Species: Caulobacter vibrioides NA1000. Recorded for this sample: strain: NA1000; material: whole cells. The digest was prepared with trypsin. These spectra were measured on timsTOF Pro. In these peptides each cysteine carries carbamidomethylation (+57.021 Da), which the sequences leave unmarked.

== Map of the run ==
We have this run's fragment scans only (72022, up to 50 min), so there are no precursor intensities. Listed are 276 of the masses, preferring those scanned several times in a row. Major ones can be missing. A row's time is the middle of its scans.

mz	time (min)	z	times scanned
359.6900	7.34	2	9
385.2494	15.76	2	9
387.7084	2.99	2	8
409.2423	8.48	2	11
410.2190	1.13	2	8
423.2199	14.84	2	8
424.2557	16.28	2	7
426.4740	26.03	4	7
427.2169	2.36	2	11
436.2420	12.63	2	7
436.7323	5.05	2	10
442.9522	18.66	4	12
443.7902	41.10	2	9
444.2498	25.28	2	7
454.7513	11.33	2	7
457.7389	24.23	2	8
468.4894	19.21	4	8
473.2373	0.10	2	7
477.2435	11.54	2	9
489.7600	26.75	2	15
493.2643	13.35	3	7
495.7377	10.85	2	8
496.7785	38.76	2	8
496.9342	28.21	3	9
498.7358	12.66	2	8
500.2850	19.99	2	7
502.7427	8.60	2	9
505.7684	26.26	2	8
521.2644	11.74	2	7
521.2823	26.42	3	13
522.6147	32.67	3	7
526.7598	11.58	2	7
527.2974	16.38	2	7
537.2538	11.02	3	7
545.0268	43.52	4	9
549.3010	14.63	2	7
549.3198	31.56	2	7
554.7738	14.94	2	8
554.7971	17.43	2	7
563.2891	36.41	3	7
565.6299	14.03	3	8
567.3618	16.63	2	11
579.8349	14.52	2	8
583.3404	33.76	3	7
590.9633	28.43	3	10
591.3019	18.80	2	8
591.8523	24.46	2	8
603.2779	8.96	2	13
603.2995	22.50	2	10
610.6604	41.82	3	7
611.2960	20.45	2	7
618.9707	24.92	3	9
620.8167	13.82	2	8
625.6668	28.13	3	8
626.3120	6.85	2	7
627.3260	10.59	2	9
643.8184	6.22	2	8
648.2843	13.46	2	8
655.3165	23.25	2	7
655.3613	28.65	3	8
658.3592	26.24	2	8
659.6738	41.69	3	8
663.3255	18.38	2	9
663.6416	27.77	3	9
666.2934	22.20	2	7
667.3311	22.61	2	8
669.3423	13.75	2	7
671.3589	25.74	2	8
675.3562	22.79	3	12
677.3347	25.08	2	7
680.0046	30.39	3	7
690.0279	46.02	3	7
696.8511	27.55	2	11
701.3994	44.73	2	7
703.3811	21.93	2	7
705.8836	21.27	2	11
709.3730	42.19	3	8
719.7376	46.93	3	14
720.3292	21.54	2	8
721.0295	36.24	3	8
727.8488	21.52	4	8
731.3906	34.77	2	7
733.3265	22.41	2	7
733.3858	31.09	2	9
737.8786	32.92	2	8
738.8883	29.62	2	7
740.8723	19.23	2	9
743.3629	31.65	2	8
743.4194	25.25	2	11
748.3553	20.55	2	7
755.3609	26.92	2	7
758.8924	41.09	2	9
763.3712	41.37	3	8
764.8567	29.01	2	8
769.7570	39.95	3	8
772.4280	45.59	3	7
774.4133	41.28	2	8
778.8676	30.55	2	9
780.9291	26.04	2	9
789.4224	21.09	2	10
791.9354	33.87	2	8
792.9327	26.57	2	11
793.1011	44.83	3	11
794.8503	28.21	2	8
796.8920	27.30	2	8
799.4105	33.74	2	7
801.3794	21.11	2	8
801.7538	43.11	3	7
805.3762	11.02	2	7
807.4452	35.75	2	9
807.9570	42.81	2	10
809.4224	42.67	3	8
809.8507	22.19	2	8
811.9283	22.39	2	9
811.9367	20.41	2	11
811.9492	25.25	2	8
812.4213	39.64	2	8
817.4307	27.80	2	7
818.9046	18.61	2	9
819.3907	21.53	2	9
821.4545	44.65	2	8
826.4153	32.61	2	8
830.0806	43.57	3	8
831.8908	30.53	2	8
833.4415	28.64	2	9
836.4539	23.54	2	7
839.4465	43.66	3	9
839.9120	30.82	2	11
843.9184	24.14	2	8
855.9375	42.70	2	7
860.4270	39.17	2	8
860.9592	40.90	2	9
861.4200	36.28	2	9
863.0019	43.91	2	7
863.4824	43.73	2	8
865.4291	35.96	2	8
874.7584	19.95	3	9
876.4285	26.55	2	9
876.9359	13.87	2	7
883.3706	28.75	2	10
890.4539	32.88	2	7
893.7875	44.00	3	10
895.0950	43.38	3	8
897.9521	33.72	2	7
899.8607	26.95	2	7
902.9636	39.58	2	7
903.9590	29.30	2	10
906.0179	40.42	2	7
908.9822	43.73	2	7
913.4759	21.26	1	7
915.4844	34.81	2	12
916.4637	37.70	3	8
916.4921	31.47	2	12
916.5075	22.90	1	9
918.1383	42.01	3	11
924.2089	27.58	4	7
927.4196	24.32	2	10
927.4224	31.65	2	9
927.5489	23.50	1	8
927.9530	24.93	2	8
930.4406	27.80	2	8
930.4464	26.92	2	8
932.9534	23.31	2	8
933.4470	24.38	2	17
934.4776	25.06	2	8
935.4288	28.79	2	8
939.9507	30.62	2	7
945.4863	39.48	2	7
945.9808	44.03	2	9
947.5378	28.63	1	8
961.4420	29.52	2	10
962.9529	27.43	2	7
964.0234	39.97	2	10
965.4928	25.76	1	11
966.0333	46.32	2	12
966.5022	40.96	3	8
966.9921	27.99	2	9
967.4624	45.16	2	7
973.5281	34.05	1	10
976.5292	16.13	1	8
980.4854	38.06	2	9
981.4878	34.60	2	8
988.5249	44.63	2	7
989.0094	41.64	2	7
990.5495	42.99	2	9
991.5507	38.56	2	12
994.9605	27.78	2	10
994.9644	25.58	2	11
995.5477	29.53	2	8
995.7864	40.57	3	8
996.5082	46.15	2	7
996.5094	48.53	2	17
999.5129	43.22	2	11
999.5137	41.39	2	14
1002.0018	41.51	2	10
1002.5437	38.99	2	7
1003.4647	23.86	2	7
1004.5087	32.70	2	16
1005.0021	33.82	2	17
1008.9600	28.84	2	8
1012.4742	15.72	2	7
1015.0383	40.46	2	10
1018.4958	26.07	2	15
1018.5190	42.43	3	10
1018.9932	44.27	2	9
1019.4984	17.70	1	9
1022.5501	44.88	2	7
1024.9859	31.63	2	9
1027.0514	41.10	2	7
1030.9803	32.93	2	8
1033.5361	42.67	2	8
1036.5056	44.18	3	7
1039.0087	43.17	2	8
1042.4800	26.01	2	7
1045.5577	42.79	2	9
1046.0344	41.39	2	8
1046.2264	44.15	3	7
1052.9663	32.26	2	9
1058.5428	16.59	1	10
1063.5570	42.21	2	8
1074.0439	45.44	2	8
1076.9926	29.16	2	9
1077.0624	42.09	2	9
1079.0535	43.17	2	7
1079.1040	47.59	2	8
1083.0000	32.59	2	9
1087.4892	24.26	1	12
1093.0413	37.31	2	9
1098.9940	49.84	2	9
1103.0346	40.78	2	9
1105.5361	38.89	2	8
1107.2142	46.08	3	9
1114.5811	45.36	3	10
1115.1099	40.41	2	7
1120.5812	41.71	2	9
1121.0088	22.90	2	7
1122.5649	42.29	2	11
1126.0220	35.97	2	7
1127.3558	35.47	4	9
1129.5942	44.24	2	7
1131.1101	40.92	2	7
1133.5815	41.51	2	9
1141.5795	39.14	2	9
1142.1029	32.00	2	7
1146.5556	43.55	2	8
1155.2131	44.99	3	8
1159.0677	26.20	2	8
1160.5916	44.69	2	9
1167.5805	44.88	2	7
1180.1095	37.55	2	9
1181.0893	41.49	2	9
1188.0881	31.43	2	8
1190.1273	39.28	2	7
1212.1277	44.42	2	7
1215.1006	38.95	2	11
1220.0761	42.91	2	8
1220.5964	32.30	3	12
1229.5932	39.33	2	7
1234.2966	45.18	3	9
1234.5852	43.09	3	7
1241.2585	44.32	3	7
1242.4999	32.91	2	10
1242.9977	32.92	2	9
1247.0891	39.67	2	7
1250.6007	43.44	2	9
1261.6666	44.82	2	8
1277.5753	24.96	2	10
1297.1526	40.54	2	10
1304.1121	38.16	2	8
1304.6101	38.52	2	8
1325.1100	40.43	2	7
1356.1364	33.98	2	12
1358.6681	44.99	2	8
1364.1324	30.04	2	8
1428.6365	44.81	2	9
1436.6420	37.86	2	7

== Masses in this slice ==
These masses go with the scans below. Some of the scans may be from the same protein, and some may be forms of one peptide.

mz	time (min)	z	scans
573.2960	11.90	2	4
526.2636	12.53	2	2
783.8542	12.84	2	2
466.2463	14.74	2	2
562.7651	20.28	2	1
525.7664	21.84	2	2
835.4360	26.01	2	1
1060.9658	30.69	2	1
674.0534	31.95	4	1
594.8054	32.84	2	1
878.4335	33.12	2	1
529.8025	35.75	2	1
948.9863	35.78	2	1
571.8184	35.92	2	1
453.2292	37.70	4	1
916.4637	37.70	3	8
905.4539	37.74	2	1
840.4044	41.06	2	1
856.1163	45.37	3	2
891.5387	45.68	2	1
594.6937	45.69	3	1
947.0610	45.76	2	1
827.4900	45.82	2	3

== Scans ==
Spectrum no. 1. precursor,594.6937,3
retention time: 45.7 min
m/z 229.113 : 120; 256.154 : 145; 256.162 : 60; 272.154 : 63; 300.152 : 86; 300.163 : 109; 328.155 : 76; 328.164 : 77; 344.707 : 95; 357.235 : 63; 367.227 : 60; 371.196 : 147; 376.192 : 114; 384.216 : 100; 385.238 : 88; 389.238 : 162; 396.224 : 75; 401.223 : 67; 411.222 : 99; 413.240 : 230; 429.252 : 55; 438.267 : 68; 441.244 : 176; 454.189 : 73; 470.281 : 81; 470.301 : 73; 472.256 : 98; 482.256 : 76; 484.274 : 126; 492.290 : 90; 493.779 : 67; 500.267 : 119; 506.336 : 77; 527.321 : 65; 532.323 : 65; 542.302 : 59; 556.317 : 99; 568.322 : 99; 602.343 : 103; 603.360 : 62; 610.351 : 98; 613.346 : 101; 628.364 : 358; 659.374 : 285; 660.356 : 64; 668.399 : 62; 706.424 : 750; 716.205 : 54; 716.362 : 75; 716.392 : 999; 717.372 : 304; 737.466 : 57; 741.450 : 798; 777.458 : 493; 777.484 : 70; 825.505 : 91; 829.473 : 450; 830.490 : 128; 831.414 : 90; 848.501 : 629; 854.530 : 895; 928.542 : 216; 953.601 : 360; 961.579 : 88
Possible sequences:
* KISLADLIVLGGAAAIEK (prob. 0.90)
Peak annotations: 389.238 [y3] | 602.343 [y6] | 659.374 [y7] | 716.392 [y8] | 829.473 [y9] | 928.542 [y10] | 628.364 [b6] | 741.450 [b7] | 854.530 [b8] | 953.601 [b9] | 610.351 [b6-18] | 256.162 [internal AAI] | 300.152 [internal LAD] | 413.240 [internal LADL]

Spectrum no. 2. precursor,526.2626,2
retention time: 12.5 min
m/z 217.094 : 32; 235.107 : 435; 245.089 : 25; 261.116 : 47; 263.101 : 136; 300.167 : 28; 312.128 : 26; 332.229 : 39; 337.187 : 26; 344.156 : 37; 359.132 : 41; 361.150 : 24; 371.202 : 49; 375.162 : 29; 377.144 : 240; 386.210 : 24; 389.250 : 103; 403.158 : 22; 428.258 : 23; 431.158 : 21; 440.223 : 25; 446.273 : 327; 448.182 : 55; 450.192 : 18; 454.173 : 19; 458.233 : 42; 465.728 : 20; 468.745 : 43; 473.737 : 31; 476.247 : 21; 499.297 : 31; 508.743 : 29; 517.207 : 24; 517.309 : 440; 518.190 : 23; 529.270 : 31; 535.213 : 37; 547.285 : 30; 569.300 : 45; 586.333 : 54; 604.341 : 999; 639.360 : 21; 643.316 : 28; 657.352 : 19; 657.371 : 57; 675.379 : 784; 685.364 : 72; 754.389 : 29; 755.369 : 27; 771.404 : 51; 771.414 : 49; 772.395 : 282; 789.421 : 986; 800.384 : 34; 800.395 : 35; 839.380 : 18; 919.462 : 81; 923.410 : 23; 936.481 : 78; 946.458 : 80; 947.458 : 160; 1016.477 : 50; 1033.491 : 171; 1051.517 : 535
Possible sequences:
* DFNASAGGGKK (prob. 0.99)
Peak annotations: 332.229 [y3] | 389.250 [y4] | 446.273 [y5] | 517.309 [y6] | 604.341 [y7] | 675.379 [y8] | 789.421 [y9] | 936.481 [y10] | 468.745 [y10(2+)] | 263.101 [b2] | 377.144 [b3] | 448.182 [b4] | 535.213 [b5] | 586.333 [y7-18] | 657.371 [y8-18] | 771.414 [y9-18] | 772.395 [y9-17] | 386.210 [y9-18(2+)] | 919.462 [y10-17] | 245.089 [b2-18] | 359.132 [b3-18] | 431.158 [b4-17] | 517.207 [b5-18] | 518.190 [b5-17] | 235.107 [a2] | 1051.517 [prec] | 300.167 [internal GGGK] | 344.156 [internal NASA]

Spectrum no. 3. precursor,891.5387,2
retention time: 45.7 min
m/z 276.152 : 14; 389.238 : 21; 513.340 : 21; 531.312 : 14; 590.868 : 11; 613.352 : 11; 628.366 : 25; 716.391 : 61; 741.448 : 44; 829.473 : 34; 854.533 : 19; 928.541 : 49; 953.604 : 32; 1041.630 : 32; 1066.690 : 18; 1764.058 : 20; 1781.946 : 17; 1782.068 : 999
Same neutral mass as scan 1, at another charge and at about the same time. The peaks in common include scan 1's b6, b7, b8, b9, y3, y8, y9 and y10.
Possible sequences:
* KISLADLIVLGGAAAIEK (prob. 0.99)
Peak annotations: 276.152 [y2] | 389.238 [y3] | 531.312 [y5] | 716.391 [y8] | 829.473 [y9] | 928.541 [y10] | 1041.630 [y11] | 513.340 [b5] | 628.366 [b6] | 741.448 [b7] | 854.533 [b8] | 953.604 [b9] | 1066.690 [b10] | 590.868 [b12(2+)] | 1782.068 [prec]

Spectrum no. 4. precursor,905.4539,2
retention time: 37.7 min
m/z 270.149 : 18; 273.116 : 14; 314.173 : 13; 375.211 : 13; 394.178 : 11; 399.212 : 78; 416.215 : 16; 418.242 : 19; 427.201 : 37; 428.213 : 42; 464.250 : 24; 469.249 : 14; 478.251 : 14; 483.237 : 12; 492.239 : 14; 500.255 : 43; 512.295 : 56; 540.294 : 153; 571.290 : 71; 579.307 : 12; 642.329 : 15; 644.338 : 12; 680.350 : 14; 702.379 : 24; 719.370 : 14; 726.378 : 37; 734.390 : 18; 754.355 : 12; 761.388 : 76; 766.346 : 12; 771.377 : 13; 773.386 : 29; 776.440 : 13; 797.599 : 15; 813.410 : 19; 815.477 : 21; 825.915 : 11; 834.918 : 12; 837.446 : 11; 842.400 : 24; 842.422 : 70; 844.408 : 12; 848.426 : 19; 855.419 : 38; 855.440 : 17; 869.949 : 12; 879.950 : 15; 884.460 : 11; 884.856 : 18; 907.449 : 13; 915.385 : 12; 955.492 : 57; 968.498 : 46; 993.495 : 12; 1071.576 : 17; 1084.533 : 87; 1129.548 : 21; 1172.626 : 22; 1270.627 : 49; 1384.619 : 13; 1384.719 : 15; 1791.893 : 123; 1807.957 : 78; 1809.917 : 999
Possible sequences:
* AAFHLWEIAEAAHSTR (prob. 0.99)
Peak annotations: 500.255 [y4] | 571.290 [y5] | 642.329 [y6] | 771.377 [y7] | 842.422 [y8] | 955.492 [y9] | 478.251 [y9(2+)] | 1084.533 [y10] | 1270.627 [y11] | 869.949 [y15(2+)] | 427.201 [b4] | 540.294 [b5] | 726.378 [b6] | 855.419 [b7] | 968.498 [b8] | 483.237 [y4-17] | 754.355 [y7-17] | 469.249 [y9-18(2+)] | 825.915 [y14-17(2+)] | 399.212 [a4] | 512.295 [a5] | 314.173 [internal EIA]

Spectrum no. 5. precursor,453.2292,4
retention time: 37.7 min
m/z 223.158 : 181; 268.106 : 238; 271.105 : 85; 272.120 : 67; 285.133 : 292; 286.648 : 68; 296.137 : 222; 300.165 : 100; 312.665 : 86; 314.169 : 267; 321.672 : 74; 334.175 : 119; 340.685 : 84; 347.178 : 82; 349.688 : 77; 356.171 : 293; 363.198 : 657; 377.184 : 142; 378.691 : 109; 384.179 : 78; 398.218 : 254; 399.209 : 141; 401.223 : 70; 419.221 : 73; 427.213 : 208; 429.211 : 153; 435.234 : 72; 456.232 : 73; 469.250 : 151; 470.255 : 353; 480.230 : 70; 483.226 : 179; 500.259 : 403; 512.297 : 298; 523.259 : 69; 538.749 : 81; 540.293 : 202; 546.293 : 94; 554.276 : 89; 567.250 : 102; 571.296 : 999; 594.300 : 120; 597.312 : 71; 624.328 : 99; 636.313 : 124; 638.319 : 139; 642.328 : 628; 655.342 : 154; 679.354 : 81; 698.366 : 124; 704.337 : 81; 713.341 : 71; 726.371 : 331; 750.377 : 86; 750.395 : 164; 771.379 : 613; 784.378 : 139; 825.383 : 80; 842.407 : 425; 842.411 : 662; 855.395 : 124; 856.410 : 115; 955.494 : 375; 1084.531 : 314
Same neutral mass as scan 4, at another charge and at about the same time. The peaks in common include that scan's b6, y4, y5, y6, y7, y8, y9 and y10.
Possible sequences:
* AAFHLWEIAEAAHSTR (prob. 0.99)
Peak annotations: 363.198 [y3] | 500.259 [y4] | 571.296 [y5] | 642.328 [y6] | 321.672 [y6(2+)] | 771.379 [y7] | 842.411 [y8] | 955.494 [y9] | 1084.531 [y10] | 427.213 [b4] | 540.293 [b5] | 726.371 [b6] | 483.226 [y4-17] | 624.328 [y6-18] | 312.665 [y6-18(2+)] | 377.184 [y7-18(2+)] | 825.383 [y8-17] | 469.250 [y9-18(2+)] | 512.297 [a5] | 285.133 [internal FH] | 296.137 [internal AHS] | 314.169 [internal EIA] | 356.171 [internal AFH] | 398.218 [internal FHL] | 429.211 [internal LWE]

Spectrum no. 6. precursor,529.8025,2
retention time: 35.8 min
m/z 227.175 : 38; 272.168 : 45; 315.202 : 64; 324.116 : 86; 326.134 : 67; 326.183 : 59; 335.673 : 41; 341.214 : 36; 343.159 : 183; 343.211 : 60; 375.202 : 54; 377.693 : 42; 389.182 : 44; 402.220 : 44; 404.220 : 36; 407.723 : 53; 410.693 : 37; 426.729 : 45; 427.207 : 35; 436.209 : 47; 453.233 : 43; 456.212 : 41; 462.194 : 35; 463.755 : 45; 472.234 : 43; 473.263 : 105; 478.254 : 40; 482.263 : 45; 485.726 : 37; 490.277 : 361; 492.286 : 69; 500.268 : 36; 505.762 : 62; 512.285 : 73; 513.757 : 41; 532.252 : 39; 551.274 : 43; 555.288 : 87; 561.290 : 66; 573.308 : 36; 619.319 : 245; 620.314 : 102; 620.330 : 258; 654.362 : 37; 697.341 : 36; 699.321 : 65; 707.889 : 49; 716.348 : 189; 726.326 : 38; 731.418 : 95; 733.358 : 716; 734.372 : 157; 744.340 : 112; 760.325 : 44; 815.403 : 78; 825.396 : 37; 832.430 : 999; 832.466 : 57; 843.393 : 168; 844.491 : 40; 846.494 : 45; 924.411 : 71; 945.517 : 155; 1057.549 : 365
Possible sequences:
* LLVNEFAPR (prob. 0.99)
Peak annotations: 272.168 [y2] | 343.211 [y3] | 490.277 [y4] | 619.319 [y5] | 733.358 [y6] | 832.430 [y7] | 945.517 [y8] | 473.263 [y8(2+)] | 227.175 [b2] | 326.183 [y3-17] | 716.348 [y6-17] | 815.403 [y7-17] | 343.159 [internal VNE] | 462.194 [internal NEFA]

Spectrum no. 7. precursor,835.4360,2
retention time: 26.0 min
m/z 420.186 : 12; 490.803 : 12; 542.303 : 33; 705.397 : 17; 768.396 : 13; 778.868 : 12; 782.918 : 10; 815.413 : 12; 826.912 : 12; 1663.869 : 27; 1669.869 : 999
Possible sequences:
* MEATVLTRPEGAAPAR (prob. 0.60)
Peak annotations: 542.303 [y6] | 768.396 [y8] | 705.397 [y14(2+)] | 826.912 [prec-17(2+)] | 1669.869 [prec]

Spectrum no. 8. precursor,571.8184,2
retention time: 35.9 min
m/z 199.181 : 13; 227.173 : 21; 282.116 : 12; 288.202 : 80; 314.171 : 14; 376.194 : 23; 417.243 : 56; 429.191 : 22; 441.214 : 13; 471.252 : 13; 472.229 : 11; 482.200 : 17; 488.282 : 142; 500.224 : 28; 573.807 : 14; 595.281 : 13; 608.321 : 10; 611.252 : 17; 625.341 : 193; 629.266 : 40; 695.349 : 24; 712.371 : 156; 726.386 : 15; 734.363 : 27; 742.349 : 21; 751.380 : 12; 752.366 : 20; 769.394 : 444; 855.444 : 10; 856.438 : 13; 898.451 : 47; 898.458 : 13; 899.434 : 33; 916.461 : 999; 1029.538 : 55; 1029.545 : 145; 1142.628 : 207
Possible sequences:
* LIFGSHAELR (prob. 0.99)
Peak annotations: 288.202 [y2] | 417.243 [y3] | 488.282 [y4] | 625.341 [y5] | 712.371 [y6] | 769.394 [y7] | 916.461 [y8] | 1029.545 [y9] | 227.173 [b2] | 726.386 [b7] | 471.252 [y4-17] | 608.321 [y5-17] | 695.349 [y6-17] | 751.380 [y7-18] | 752.366 [y7-17] | 376.194 [y7-18(2+)] | 898.451 [y8-18] | 899.434 [y8-17] | 199.181 [a2] | 1142.628 [prec] | 314.171 [internal AEL]

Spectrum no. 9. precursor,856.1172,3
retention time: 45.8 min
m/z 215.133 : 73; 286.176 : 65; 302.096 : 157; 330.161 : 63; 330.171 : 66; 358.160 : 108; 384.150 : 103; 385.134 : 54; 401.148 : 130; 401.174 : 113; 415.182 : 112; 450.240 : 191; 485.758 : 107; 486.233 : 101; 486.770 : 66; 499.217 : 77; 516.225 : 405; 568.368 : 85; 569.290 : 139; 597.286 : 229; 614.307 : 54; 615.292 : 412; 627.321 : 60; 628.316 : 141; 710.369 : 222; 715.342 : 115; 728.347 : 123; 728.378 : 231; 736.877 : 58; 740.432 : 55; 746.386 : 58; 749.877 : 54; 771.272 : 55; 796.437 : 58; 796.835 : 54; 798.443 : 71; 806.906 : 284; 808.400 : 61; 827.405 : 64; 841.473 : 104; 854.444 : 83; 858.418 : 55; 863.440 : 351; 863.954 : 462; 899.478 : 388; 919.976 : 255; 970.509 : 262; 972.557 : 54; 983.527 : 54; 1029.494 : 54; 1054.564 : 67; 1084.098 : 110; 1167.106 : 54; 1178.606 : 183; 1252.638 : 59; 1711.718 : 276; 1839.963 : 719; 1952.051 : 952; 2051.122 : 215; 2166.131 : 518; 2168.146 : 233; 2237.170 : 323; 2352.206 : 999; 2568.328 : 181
Possible sequences:
* TLDADVIILDLEDAVAPEMKPAAR (prob. 0.90)
Peak annotations: 899.478 [y8] | 450.240 [y8(2+)] | 970.509 [y9] | 485.758 [y9(2+)] | 628.316 [y12(2+)] | 806.906 [y15(2+)] | 863.440 [y16(2+)] | 919.976 [y17(2+)] | 1952.051 [y18] | 2051.122 [y19] | 2166.131 [y20] | 2237.170 [y21] | 2352.206 [y22] | 330.161 [b3] | 516.225 [b5] | 615.292 [b6] | 728.378 [b7] | 841.473 [b8] | 854.444 [y16-18(2+)] | 597.286 [b6-18] | 710.369 [b7-18] | 302.096 [internal DAD] | 358.160 [internal DLE] | 415.182 [internal LDAD] | 486.233 [internal PEMK]

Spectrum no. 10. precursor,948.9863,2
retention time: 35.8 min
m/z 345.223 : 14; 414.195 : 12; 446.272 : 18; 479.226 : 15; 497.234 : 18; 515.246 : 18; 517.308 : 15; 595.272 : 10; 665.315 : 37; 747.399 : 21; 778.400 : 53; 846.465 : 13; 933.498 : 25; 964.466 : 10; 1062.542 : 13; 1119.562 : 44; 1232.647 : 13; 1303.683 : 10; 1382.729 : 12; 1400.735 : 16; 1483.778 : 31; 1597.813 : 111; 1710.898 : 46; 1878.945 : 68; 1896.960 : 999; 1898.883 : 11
Possible sequences: not identified

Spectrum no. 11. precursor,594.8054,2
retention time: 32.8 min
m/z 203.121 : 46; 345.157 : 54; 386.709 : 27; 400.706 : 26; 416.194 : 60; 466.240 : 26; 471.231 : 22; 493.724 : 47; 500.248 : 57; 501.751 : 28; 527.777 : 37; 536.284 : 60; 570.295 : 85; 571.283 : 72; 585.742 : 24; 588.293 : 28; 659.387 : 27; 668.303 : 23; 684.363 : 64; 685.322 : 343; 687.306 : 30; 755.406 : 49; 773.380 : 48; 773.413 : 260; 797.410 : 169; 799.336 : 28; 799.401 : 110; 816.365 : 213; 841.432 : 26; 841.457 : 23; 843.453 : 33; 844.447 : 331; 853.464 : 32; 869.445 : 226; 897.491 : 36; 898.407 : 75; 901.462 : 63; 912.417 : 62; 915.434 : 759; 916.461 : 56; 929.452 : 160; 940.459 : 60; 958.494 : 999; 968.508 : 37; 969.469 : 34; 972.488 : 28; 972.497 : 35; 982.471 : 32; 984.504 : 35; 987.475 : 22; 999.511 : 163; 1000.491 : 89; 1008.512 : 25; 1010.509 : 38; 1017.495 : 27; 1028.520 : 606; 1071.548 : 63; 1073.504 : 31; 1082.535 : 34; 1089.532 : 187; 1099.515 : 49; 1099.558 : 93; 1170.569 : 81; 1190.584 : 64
Possible sequences:
* VMNADRLDLAA (prob. 0.99)
Peak annotations: 773.413 [y7] | 844.447 [y8] | 958.494 [y9] | 1089.532 [y10] | 345.157 [b3] | 416.194 [b4] | 400.706 [b7(2+)] | 915.434 [b8] | 1028.520 [b9] | 1099.558 [b10] | 755.406 [y7-18] | 471.231 [y9-17(2+)] | 898.407 [b8-17] | 1010.509 [b9-18] | 1082.535 [b10-17] | 203.121 [a2] | 500.248 [internal DRLD]

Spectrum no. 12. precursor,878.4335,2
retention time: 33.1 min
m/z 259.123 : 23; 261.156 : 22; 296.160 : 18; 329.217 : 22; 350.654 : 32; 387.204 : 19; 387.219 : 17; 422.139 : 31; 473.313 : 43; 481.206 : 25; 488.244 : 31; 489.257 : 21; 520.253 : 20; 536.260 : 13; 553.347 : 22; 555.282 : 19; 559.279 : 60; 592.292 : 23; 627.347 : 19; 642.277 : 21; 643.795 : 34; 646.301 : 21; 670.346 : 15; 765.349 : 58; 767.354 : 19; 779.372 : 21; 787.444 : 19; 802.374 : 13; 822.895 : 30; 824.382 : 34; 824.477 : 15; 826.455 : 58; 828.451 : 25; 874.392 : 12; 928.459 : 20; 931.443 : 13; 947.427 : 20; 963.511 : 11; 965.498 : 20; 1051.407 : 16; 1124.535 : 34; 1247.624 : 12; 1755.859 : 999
Possible sequences:
* LIFVCCHPAVAPESR (prob. 0.90)
Peak annotations: 488.244 [y4] | 559.279 [y5] | 826.455 [y8] | 963.511 [y9] | 642.277 [y11(2+)] | 765.349 [y13(2+)] | 473.313 [b4] | 1755.859 [prec]

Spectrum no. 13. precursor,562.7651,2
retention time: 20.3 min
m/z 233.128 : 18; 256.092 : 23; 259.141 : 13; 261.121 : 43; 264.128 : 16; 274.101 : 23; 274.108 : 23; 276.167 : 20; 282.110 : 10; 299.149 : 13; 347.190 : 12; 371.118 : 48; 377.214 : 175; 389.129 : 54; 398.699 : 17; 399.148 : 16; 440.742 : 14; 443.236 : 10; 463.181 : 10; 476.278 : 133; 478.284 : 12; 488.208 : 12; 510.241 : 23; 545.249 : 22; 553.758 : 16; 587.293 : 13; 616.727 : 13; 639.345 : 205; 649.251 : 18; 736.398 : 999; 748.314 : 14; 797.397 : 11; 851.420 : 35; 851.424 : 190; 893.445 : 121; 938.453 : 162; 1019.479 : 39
Possible sequences:
* DASDPYVTTR (prob. 0.99)
Peak annotations: 276.167 [y2] | 377.214 [y3] | 476.278 [y4] | 639.345 [y5] | 736.398 [y6] | 851.424 [y7] | 938.453 [y8] | 274.101 [b3] | 389.129 [b4] | 649.251 [b6] | 748.314 [b7] | 259.141 [y2-17] | 256.092 [b3-18] | 371.118 [b4-18] | 553.758 [prec-18(2+)] | 233.128 [internal PY-28] | 261.121 [internal PY] | 463.181 [internal SDPY]

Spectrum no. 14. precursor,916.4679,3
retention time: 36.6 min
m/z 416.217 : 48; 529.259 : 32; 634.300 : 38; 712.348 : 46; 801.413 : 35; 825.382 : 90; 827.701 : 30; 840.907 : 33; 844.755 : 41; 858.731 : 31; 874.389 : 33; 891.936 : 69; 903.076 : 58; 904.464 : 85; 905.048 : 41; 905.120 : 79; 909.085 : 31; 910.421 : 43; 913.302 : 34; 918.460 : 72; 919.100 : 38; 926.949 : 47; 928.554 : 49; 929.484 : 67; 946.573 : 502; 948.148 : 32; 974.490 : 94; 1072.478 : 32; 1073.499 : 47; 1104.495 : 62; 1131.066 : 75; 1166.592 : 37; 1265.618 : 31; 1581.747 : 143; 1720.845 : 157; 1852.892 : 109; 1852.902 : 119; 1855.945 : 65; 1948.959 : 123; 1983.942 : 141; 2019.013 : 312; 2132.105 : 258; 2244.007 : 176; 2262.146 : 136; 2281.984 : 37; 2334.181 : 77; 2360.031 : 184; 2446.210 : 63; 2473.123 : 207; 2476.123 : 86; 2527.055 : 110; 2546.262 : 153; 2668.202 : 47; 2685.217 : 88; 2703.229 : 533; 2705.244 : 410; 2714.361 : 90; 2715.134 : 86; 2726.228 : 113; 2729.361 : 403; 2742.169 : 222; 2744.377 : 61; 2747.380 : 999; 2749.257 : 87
Possible sequences:
* VNGIDTPWGAEDLAAAAEAGPDAVLVPK (prob. 0.30)
* IGGALADAVTSNPTVKSFGAETREAER (prob. 0.10)
Peak annotations, taking the likeliest candidate: 904.464 [y19(2+)] | 1581.747 [b16] | 1852.892 [b19] | 2747.380 [prec]

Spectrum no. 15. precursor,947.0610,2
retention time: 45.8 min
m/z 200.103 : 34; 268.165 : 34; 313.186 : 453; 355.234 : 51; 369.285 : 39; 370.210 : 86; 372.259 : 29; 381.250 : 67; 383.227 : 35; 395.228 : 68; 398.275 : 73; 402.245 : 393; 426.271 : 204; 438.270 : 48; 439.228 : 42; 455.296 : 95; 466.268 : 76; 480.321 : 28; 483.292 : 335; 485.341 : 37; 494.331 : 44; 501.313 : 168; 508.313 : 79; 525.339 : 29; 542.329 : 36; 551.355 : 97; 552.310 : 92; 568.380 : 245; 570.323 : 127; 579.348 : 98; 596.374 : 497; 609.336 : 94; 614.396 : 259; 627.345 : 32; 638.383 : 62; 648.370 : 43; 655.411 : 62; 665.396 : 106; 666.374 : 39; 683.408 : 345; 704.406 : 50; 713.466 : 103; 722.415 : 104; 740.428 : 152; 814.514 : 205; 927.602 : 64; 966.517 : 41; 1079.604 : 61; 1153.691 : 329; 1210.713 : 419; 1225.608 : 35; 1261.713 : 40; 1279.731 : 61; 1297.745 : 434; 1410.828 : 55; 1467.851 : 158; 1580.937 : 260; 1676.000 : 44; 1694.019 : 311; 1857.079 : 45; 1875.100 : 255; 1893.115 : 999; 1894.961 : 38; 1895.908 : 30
Possible sequences:
* AQLLGLSGPELTVLVGGLR (prob. 0.99)
Peak annotations: 402.245 [y4] | 501.313 [y5] | 614.396 [y6] | 713.466 [y7] | 814.514 [y8] | 927.602 [y9] | 1153.691 [y11] | 1210.713 [y12] | 1297.745 [y13] | 1410.828 [y14] | 1467.851 [y15] | 1580.937 [y16] | 1694.019 [y17] | 200.103 [b2] | 313.186 [b3] | 426.271 [b4] | 483.292 [b5] | 596.374 [b6] | 683.408 [b7] | 740.428 [b8] | 966.517 [b10] | 1079.604 [b11] | 1279.731 [b13] | 455.296 [y9-18(2+)] | 1676.000 [y17-18] | 466.268 [b5-17] | 579.348 [b6-17] | 665.396 [b7-18] | 666.374 [b7-17] | 722.415 [b8-18] | 1261.713 [b13-18] | 398.275 [a4] | 568.380 [a6] | 655.411 [a7] | 1893.115 [prec] | 355.234 [internal QLL]

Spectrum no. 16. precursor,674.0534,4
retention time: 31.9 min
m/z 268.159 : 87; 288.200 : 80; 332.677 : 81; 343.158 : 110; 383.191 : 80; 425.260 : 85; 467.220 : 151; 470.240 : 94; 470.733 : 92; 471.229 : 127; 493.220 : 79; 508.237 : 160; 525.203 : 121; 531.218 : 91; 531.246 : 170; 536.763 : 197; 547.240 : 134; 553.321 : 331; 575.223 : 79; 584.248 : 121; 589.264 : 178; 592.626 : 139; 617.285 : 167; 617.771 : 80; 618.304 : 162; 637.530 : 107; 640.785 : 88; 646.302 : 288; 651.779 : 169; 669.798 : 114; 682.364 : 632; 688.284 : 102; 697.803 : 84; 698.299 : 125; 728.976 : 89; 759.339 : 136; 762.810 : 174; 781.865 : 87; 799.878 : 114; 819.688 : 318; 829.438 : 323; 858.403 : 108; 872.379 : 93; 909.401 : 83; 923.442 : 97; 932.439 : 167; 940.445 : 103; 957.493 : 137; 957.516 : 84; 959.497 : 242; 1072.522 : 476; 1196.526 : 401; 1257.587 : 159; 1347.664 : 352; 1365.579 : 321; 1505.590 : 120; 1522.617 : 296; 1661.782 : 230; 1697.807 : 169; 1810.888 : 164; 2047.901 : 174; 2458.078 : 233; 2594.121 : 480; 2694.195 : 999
Possible sequences:
* VHNTGHWTQDGCEVDQFEQHIR (prob. 0.99)
Peak annotations: 288.200 [y2] | 425.260 [y3] | 553.321 [y4] | 682.364 [y5] | 829.438 [y6] | 957.493 [y7] | 1072.522 [y8] | 536.763 [y8(2+)] | 759.339 [y12(2+)] | 2047.901 [y16] | 728.976 [y17(3+)] | 819.688 [y20(3+)] | 2594.121 [y21] | 646.302 [b6] | 467.220 [b8(2+)] | 531.246 [b9(2+)] | 617.285 [b11(2+)] | 1522.617 [b13] | 332.677 [y5-18(2+)] | 470.240 [y7-18(2+)] | 470.733 [y7-17(2+)] | 872.379 [y14-17(2+)] | 688.284 [b12-18(2+)] | 1505.590 [b13-17] | 669.798 [prec-17(4+)] | 531.218 [internal WTQD]

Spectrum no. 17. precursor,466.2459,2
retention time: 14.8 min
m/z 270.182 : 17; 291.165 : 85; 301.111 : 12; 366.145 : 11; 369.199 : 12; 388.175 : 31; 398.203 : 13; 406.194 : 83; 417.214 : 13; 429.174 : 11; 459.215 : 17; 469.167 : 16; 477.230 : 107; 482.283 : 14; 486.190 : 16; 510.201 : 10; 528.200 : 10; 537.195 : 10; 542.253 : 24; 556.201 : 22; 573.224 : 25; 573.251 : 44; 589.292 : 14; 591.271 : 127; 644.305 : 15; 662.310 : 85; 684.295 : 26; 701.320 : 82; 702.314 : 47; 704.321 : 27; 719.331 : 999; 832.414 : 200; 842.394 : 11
Possible sequences:
* VLGANADGSK (prob. 0.99)
Peak annotations: 291.165 [y3] | 406.194 [y4] | 477.230 [y5] | 591.271 [y6] | 662.310 [y7] | 719.331 [y8] | 832.414 [y9] | 270.182 [b3] | 459.215 [y5-18] | 644.305 [y7-18] | 701.320 [y8-18] | 301.111 [internal NAD]

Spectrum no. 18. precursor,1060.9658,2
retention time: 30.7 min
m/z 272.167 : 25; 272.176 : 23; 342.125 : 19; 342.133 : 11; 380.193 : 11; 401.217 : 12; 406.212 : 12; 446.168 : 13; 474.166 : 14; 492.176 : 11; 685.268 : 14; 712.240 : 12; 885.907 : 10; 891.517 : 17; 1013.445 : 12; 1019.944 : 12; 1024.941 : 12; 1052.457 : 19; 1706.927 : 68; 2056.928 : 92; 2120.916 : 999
Possible sequences:
* M(ox)DASAEQTDAHSFEALEPR (prob. 0.60)
Peak annotations: 272.176 [y2] | 401.217 [y3] | 492.176 [b5] | 885.907 [y16-17(2+)] | 474.166 [b5-18] | 1052.457 [prec-17(2+)] | 2120.916 [prec]

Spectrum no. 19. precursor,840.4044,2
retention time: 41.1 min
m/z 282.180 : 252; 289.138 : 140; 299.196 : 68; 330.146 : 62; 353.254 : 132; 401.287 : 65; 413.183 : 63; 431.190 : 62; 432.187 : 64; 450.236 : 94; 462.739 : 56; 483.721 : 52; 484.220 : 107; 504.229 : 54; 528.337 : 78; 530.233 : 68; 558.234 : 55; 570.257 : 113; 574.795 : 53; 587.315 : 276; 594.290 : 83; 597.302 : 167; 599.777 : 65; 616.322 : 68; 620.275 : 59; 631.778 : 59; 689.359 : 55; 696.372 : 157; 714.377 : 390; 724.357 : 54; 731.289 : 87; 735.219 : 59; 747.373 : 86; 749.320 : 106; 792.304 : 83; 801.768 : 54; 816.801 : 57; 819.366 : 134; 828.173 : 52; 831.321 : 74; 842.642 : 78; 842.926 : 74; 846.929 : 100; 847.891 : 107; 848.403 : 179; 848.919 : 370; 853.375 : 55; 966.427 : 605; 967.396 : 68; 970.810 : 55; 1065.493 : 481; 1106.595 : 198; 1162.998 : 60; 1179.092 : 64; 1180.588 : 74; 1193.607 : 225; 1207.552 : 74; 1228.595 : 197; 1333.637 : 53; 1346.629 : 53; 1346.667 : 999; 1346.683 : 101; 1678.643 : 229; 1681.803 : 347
Possible sequences:
* EGFPALVFAQNDESR (prob. 0.99)
Peak annotations: 620.275 [y5] | 819.366 [y7] | 966.427 [y8] | 483.721 [y8(2+)] | 1065.493 [y9] | 1346.667 [y12] | 747.373 [y13(2+)] | 431.190 [b4] | 714.377 [b7] | 731.289 [y6-17] | 413.183 [b4-18] | 484.220 [b5-18] | 597.302 [b6-18] | 696.372 [b7-18] | 282.180 [internal PAL]

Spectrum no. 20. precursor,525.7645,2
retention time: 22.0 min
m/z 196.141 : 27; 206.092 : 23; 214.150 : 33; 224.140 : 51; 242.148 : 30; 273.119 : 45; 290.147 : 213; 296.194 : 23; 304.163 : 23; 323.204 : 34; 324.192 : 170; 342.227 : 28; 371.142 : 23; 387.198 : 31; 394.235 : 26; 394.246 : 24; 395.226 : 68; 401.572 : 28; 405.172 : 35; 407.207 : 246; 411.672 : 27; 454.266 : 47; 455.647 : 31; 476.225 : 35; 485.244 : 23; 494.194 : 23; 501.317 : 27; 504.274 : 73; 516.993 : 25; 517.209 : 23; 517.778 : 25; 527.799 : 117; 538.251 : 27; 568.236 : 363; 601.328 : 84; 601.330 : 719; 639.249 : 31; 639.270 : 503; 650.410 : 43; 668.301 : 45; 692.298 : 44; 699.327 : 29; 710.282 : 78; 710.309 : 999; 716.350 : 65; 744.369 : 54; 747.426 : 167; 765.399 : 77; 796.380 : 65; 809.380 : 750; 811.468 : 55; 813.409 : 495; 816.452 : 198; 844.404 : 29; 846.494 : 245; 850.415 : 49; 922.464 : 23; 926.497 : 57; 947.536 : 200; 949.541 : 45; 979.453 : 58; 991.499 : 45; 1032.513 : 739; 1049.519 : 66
Possible sequences:
* QIVAAYDDR (prob. 0.99)
Peak annotations: 290.147 [y2] | 405.172 [y3] | 568.236 [y4] | 639.270 [y5] | 710.309 [y6] | 809.380 [y7] | 922.464 [y8] | 242.148 [b2] | 273.119 [y2-17] | 692.298 [y6-18] | 224.140 [b2-18] | 323.204 [b3-18] | 324.192 [b3-17] | 394.246 [b4-18] | 395.226 [b4-17]

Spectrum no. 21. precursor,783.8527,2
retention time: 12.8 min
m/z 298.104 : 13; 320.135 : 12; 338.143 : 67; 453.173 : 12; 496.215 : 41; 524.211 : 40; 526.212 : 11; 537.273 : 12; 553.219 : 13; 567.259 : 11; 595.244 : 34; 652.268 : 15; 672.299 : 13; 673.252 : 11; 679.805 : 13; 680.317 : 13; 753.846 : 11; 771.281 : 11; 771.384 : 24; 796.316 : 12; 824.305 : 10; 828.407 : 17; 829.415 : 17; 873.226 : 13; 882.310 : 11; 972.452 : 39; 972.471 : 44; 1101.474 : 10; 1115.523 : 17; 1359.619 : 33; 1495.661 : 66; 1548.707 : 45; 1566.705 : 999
Possible sequences:
* AHEDAAGSGPHAGYAR (prob. 0.99)
Peak annotations: 537.273 [y5] | 771.384 [y7] | 828.407 [y8] | 972.471 [y10] | 679.805 [y14(2+)] | 1495.661 [y15] | 338.143 [b3] | 453.173 [b4] | 524.211 [b5] | 595.244 [b6] | 652.268 [b7] | 796.316 [b9] | 1101.474 [b12] | 320.135 [b3-18] | 496.215 [a5] | 1566.705 [prec] | 829.415 [y8 iso1]

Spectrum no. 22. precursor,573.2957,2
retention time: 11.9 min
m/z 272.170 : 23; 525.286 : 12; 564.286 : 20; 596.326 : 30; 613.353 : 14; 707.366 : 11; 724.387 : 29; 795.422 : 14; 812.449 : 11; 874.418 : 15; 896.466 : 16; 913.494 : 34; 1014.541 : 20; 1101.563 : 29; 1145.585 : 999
Possible sequences:
* MTTAQANRPR (prob. 0.99)
Peak annotations: 272.170 [y2] | 613.353 [y5] | 812.449 [y7] | 913.494 [y8] | 1014.541 [y9] | 874.418 [b8] | 525.286 [y4-17] | 596.326 [y5-17] | 724.387 [y6-17] | 795.422 [y7-17] | 896.466 [y8-17] | 564.286 [prec-18(2+)] | 1145.585 [prec]

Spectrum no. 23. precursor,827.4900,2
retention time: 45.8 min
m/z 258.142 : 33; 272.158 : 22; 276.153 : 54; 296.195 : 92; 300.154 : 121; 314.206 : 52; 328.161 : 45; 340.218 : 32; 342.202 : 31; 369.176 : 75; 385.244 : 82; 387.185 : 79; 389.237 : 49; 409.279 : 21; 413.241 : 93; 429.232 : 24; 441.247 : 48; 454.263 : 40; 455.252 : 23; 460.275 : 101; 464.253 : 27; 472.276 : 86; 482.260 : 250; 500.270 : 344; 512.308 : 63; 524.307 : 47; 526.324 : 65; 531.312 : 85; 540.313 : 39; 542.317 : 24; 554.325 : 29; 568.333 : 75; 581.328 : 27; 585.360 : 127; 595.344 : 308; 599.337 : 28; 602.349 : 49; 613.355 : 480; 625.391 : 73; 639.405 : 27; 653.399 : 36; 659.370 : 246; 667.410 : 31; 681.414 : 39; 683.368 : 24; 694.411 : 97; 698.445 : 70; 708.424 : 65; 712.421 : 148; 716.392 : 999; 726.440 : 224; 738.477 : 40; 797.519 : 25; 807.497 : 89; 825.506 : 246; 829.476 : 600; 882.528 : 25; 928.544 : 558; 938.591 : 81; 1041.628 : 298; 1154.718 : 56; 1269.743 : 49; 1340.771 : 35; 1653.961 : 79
Against scan 1, this peptide measures about 128.09 Da lighter. Recurring here: that scan's y3, y6, y7, y8, y9 and y10. Shifted by that mass: that scan's b6 to 500.270 (b5 here), b7 to 613.355 (b6 here), b8 to 726.440 (b7 here), b9 to 825.506 (b8 here).
Possible sequences:
* ISLADLIVLGGAAAIEK (prob. 0.99)
Peak annotations: 276.153 [y2] | 389.237 [y3] | 460.275 [y4] | 531.312 [y5] | 602.349 [y6] | 659.370 [y7] | 716.392 [y8] | 829.476 [y9] | 928.544 [y10] | 1041.628 [y11] | 1154.718 [y12] | 1269.743 [y13] | 1340.771 [y14] | 314.206 [b3] | 385.244 [b4] | 500.270 [b5] | 613.355 [b6] | 726.440 [b7] | 825.506 [b8] | 938.591 [b9] | 258.142 [y2-18] | 512.308 [y11-18(2+)] | 296.195 [b3-18] | 482.260 [b5-18] | 595.344 [b6-18] | 708.424 [b7-18] | 807.497 [b8-18] | 472.276 [a5] | 585.360 [a6] | 698.445 [a7] | 272.158 [internal SLA] | 300.154 [internal LAD] | 342.202 [internal DLI] | 387.185 [internal SLAD] | 413.241 [internal LADL]

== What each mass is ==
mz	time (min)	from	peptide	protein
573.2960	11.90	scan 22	MTTAQANRPR	Citrate lyase beta chain/citryl-CoA lyase subunit (A0A0H3CCF9)
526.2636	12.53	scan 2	DFNASAGGGKK	katG
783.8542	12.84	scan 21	AHEDAAGSGPHAGYAR	RNA polymerase sigma factor (A0A0H3C6Q7)
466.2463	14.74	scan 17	VLGANADGSK	katG
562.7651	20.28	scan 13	DASDPYVTTR	Outer membrane lipoprotein (A0A0H3CCK7)
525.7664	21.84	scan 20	QIVAAYDDR	purK
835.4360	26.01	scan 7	MEATVLTRPEGAAPAR (uncertain)	Glucosamine-6-phosphate deaminase (A0A0H3C515), if the peptide is right
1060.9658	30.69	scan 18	M(ox)DASAEQTDAHSFEALEPR (uncertain)	katG, if the peptide is right
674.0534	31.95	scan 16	VHNTGHWTQDGCEVDQFEQHIR	purK
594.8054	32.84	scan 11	VMNADRLDLAA	katG
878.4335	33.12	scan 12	LIFVCCHPAVAPESR	RNA polymerase sigma factor (A0A0H3C6Q7)
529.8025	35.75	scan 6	LLVNEFAPR	purK
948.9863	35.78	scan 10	unknown	-
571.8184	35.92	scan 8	LIFGSHAELR	katG
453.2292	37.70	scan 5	AAFHLWEIAEAAHSTR	Citrate lyase beta chain/citryl-CoA lyase subunit (A0A0H3CCF9)
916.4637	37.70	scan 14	VNGIDTPWGAEDLAAAAEAGPDAVLVPK (only a guess)	a variant or close relative of Citrate lyase beta chain/citryl-CoA lyase subunit (A0A0H3CCF9), if the peptide is right
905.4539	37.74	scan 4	AAFHLWEIAEAAHSTR	Citrate lyase beta chain/citryl-CoA lyase subunit (A0A0H3CCF9)
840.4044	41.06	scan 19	EGFPALVFAQNDESR	Glucosamine-6-phosphate deaminase (A0A0H3C515)
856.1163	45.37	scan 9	TLDADVIILDLEDAVAPEMKPAAR	Citrate lyase beta chain/citryl-CoA lyase subunit (A0A0H3CCF9)
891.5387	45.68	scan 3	KISLADLIVLGGAAAIEK	katG
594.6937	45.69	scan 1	KISLADLIVLGGAAAIEK	katG
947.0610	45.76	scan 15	AQLLGLSGPELTVLVGGLR	katG
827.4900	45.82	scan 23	ISLADLIVLGGAAAIEK	katG

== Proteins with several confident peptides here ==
- Scans 1, 2, 3, 8, 11, 15, 17 and 23: 7 peptides of Catalase-peroxidase (katG, O31066). These scans cover residues 513-540, 601-629, 682-691 and 717-727 of its 727 residues. Scan 18 may belong here too.
- Scans 4, 5, 9 and 22: 3 peptides of Citrate lyase beta chain/citryl-CoA lyase subunit (CCNA_03774, A0A0H3CCF9). These scans cover residues 1-10, 29-52 and 132-147 of its 295 residues. Scan 14 may belong here too.
- Scans 6, 16 and 20: 3 peptides of N5-carboxyaminoimidazole ribonucleotide synthase (purK, A0A0H3CBG8). These scans cover residues 53-61 and 266-296 of its 361 residues.
- Scans 12 and 21: 2 peptides of RNA polymerase sigma factor (CCNA_00393, A0A0H3C6Q7). These scans cover residues 106-120 and 191-206 of its 408 residues.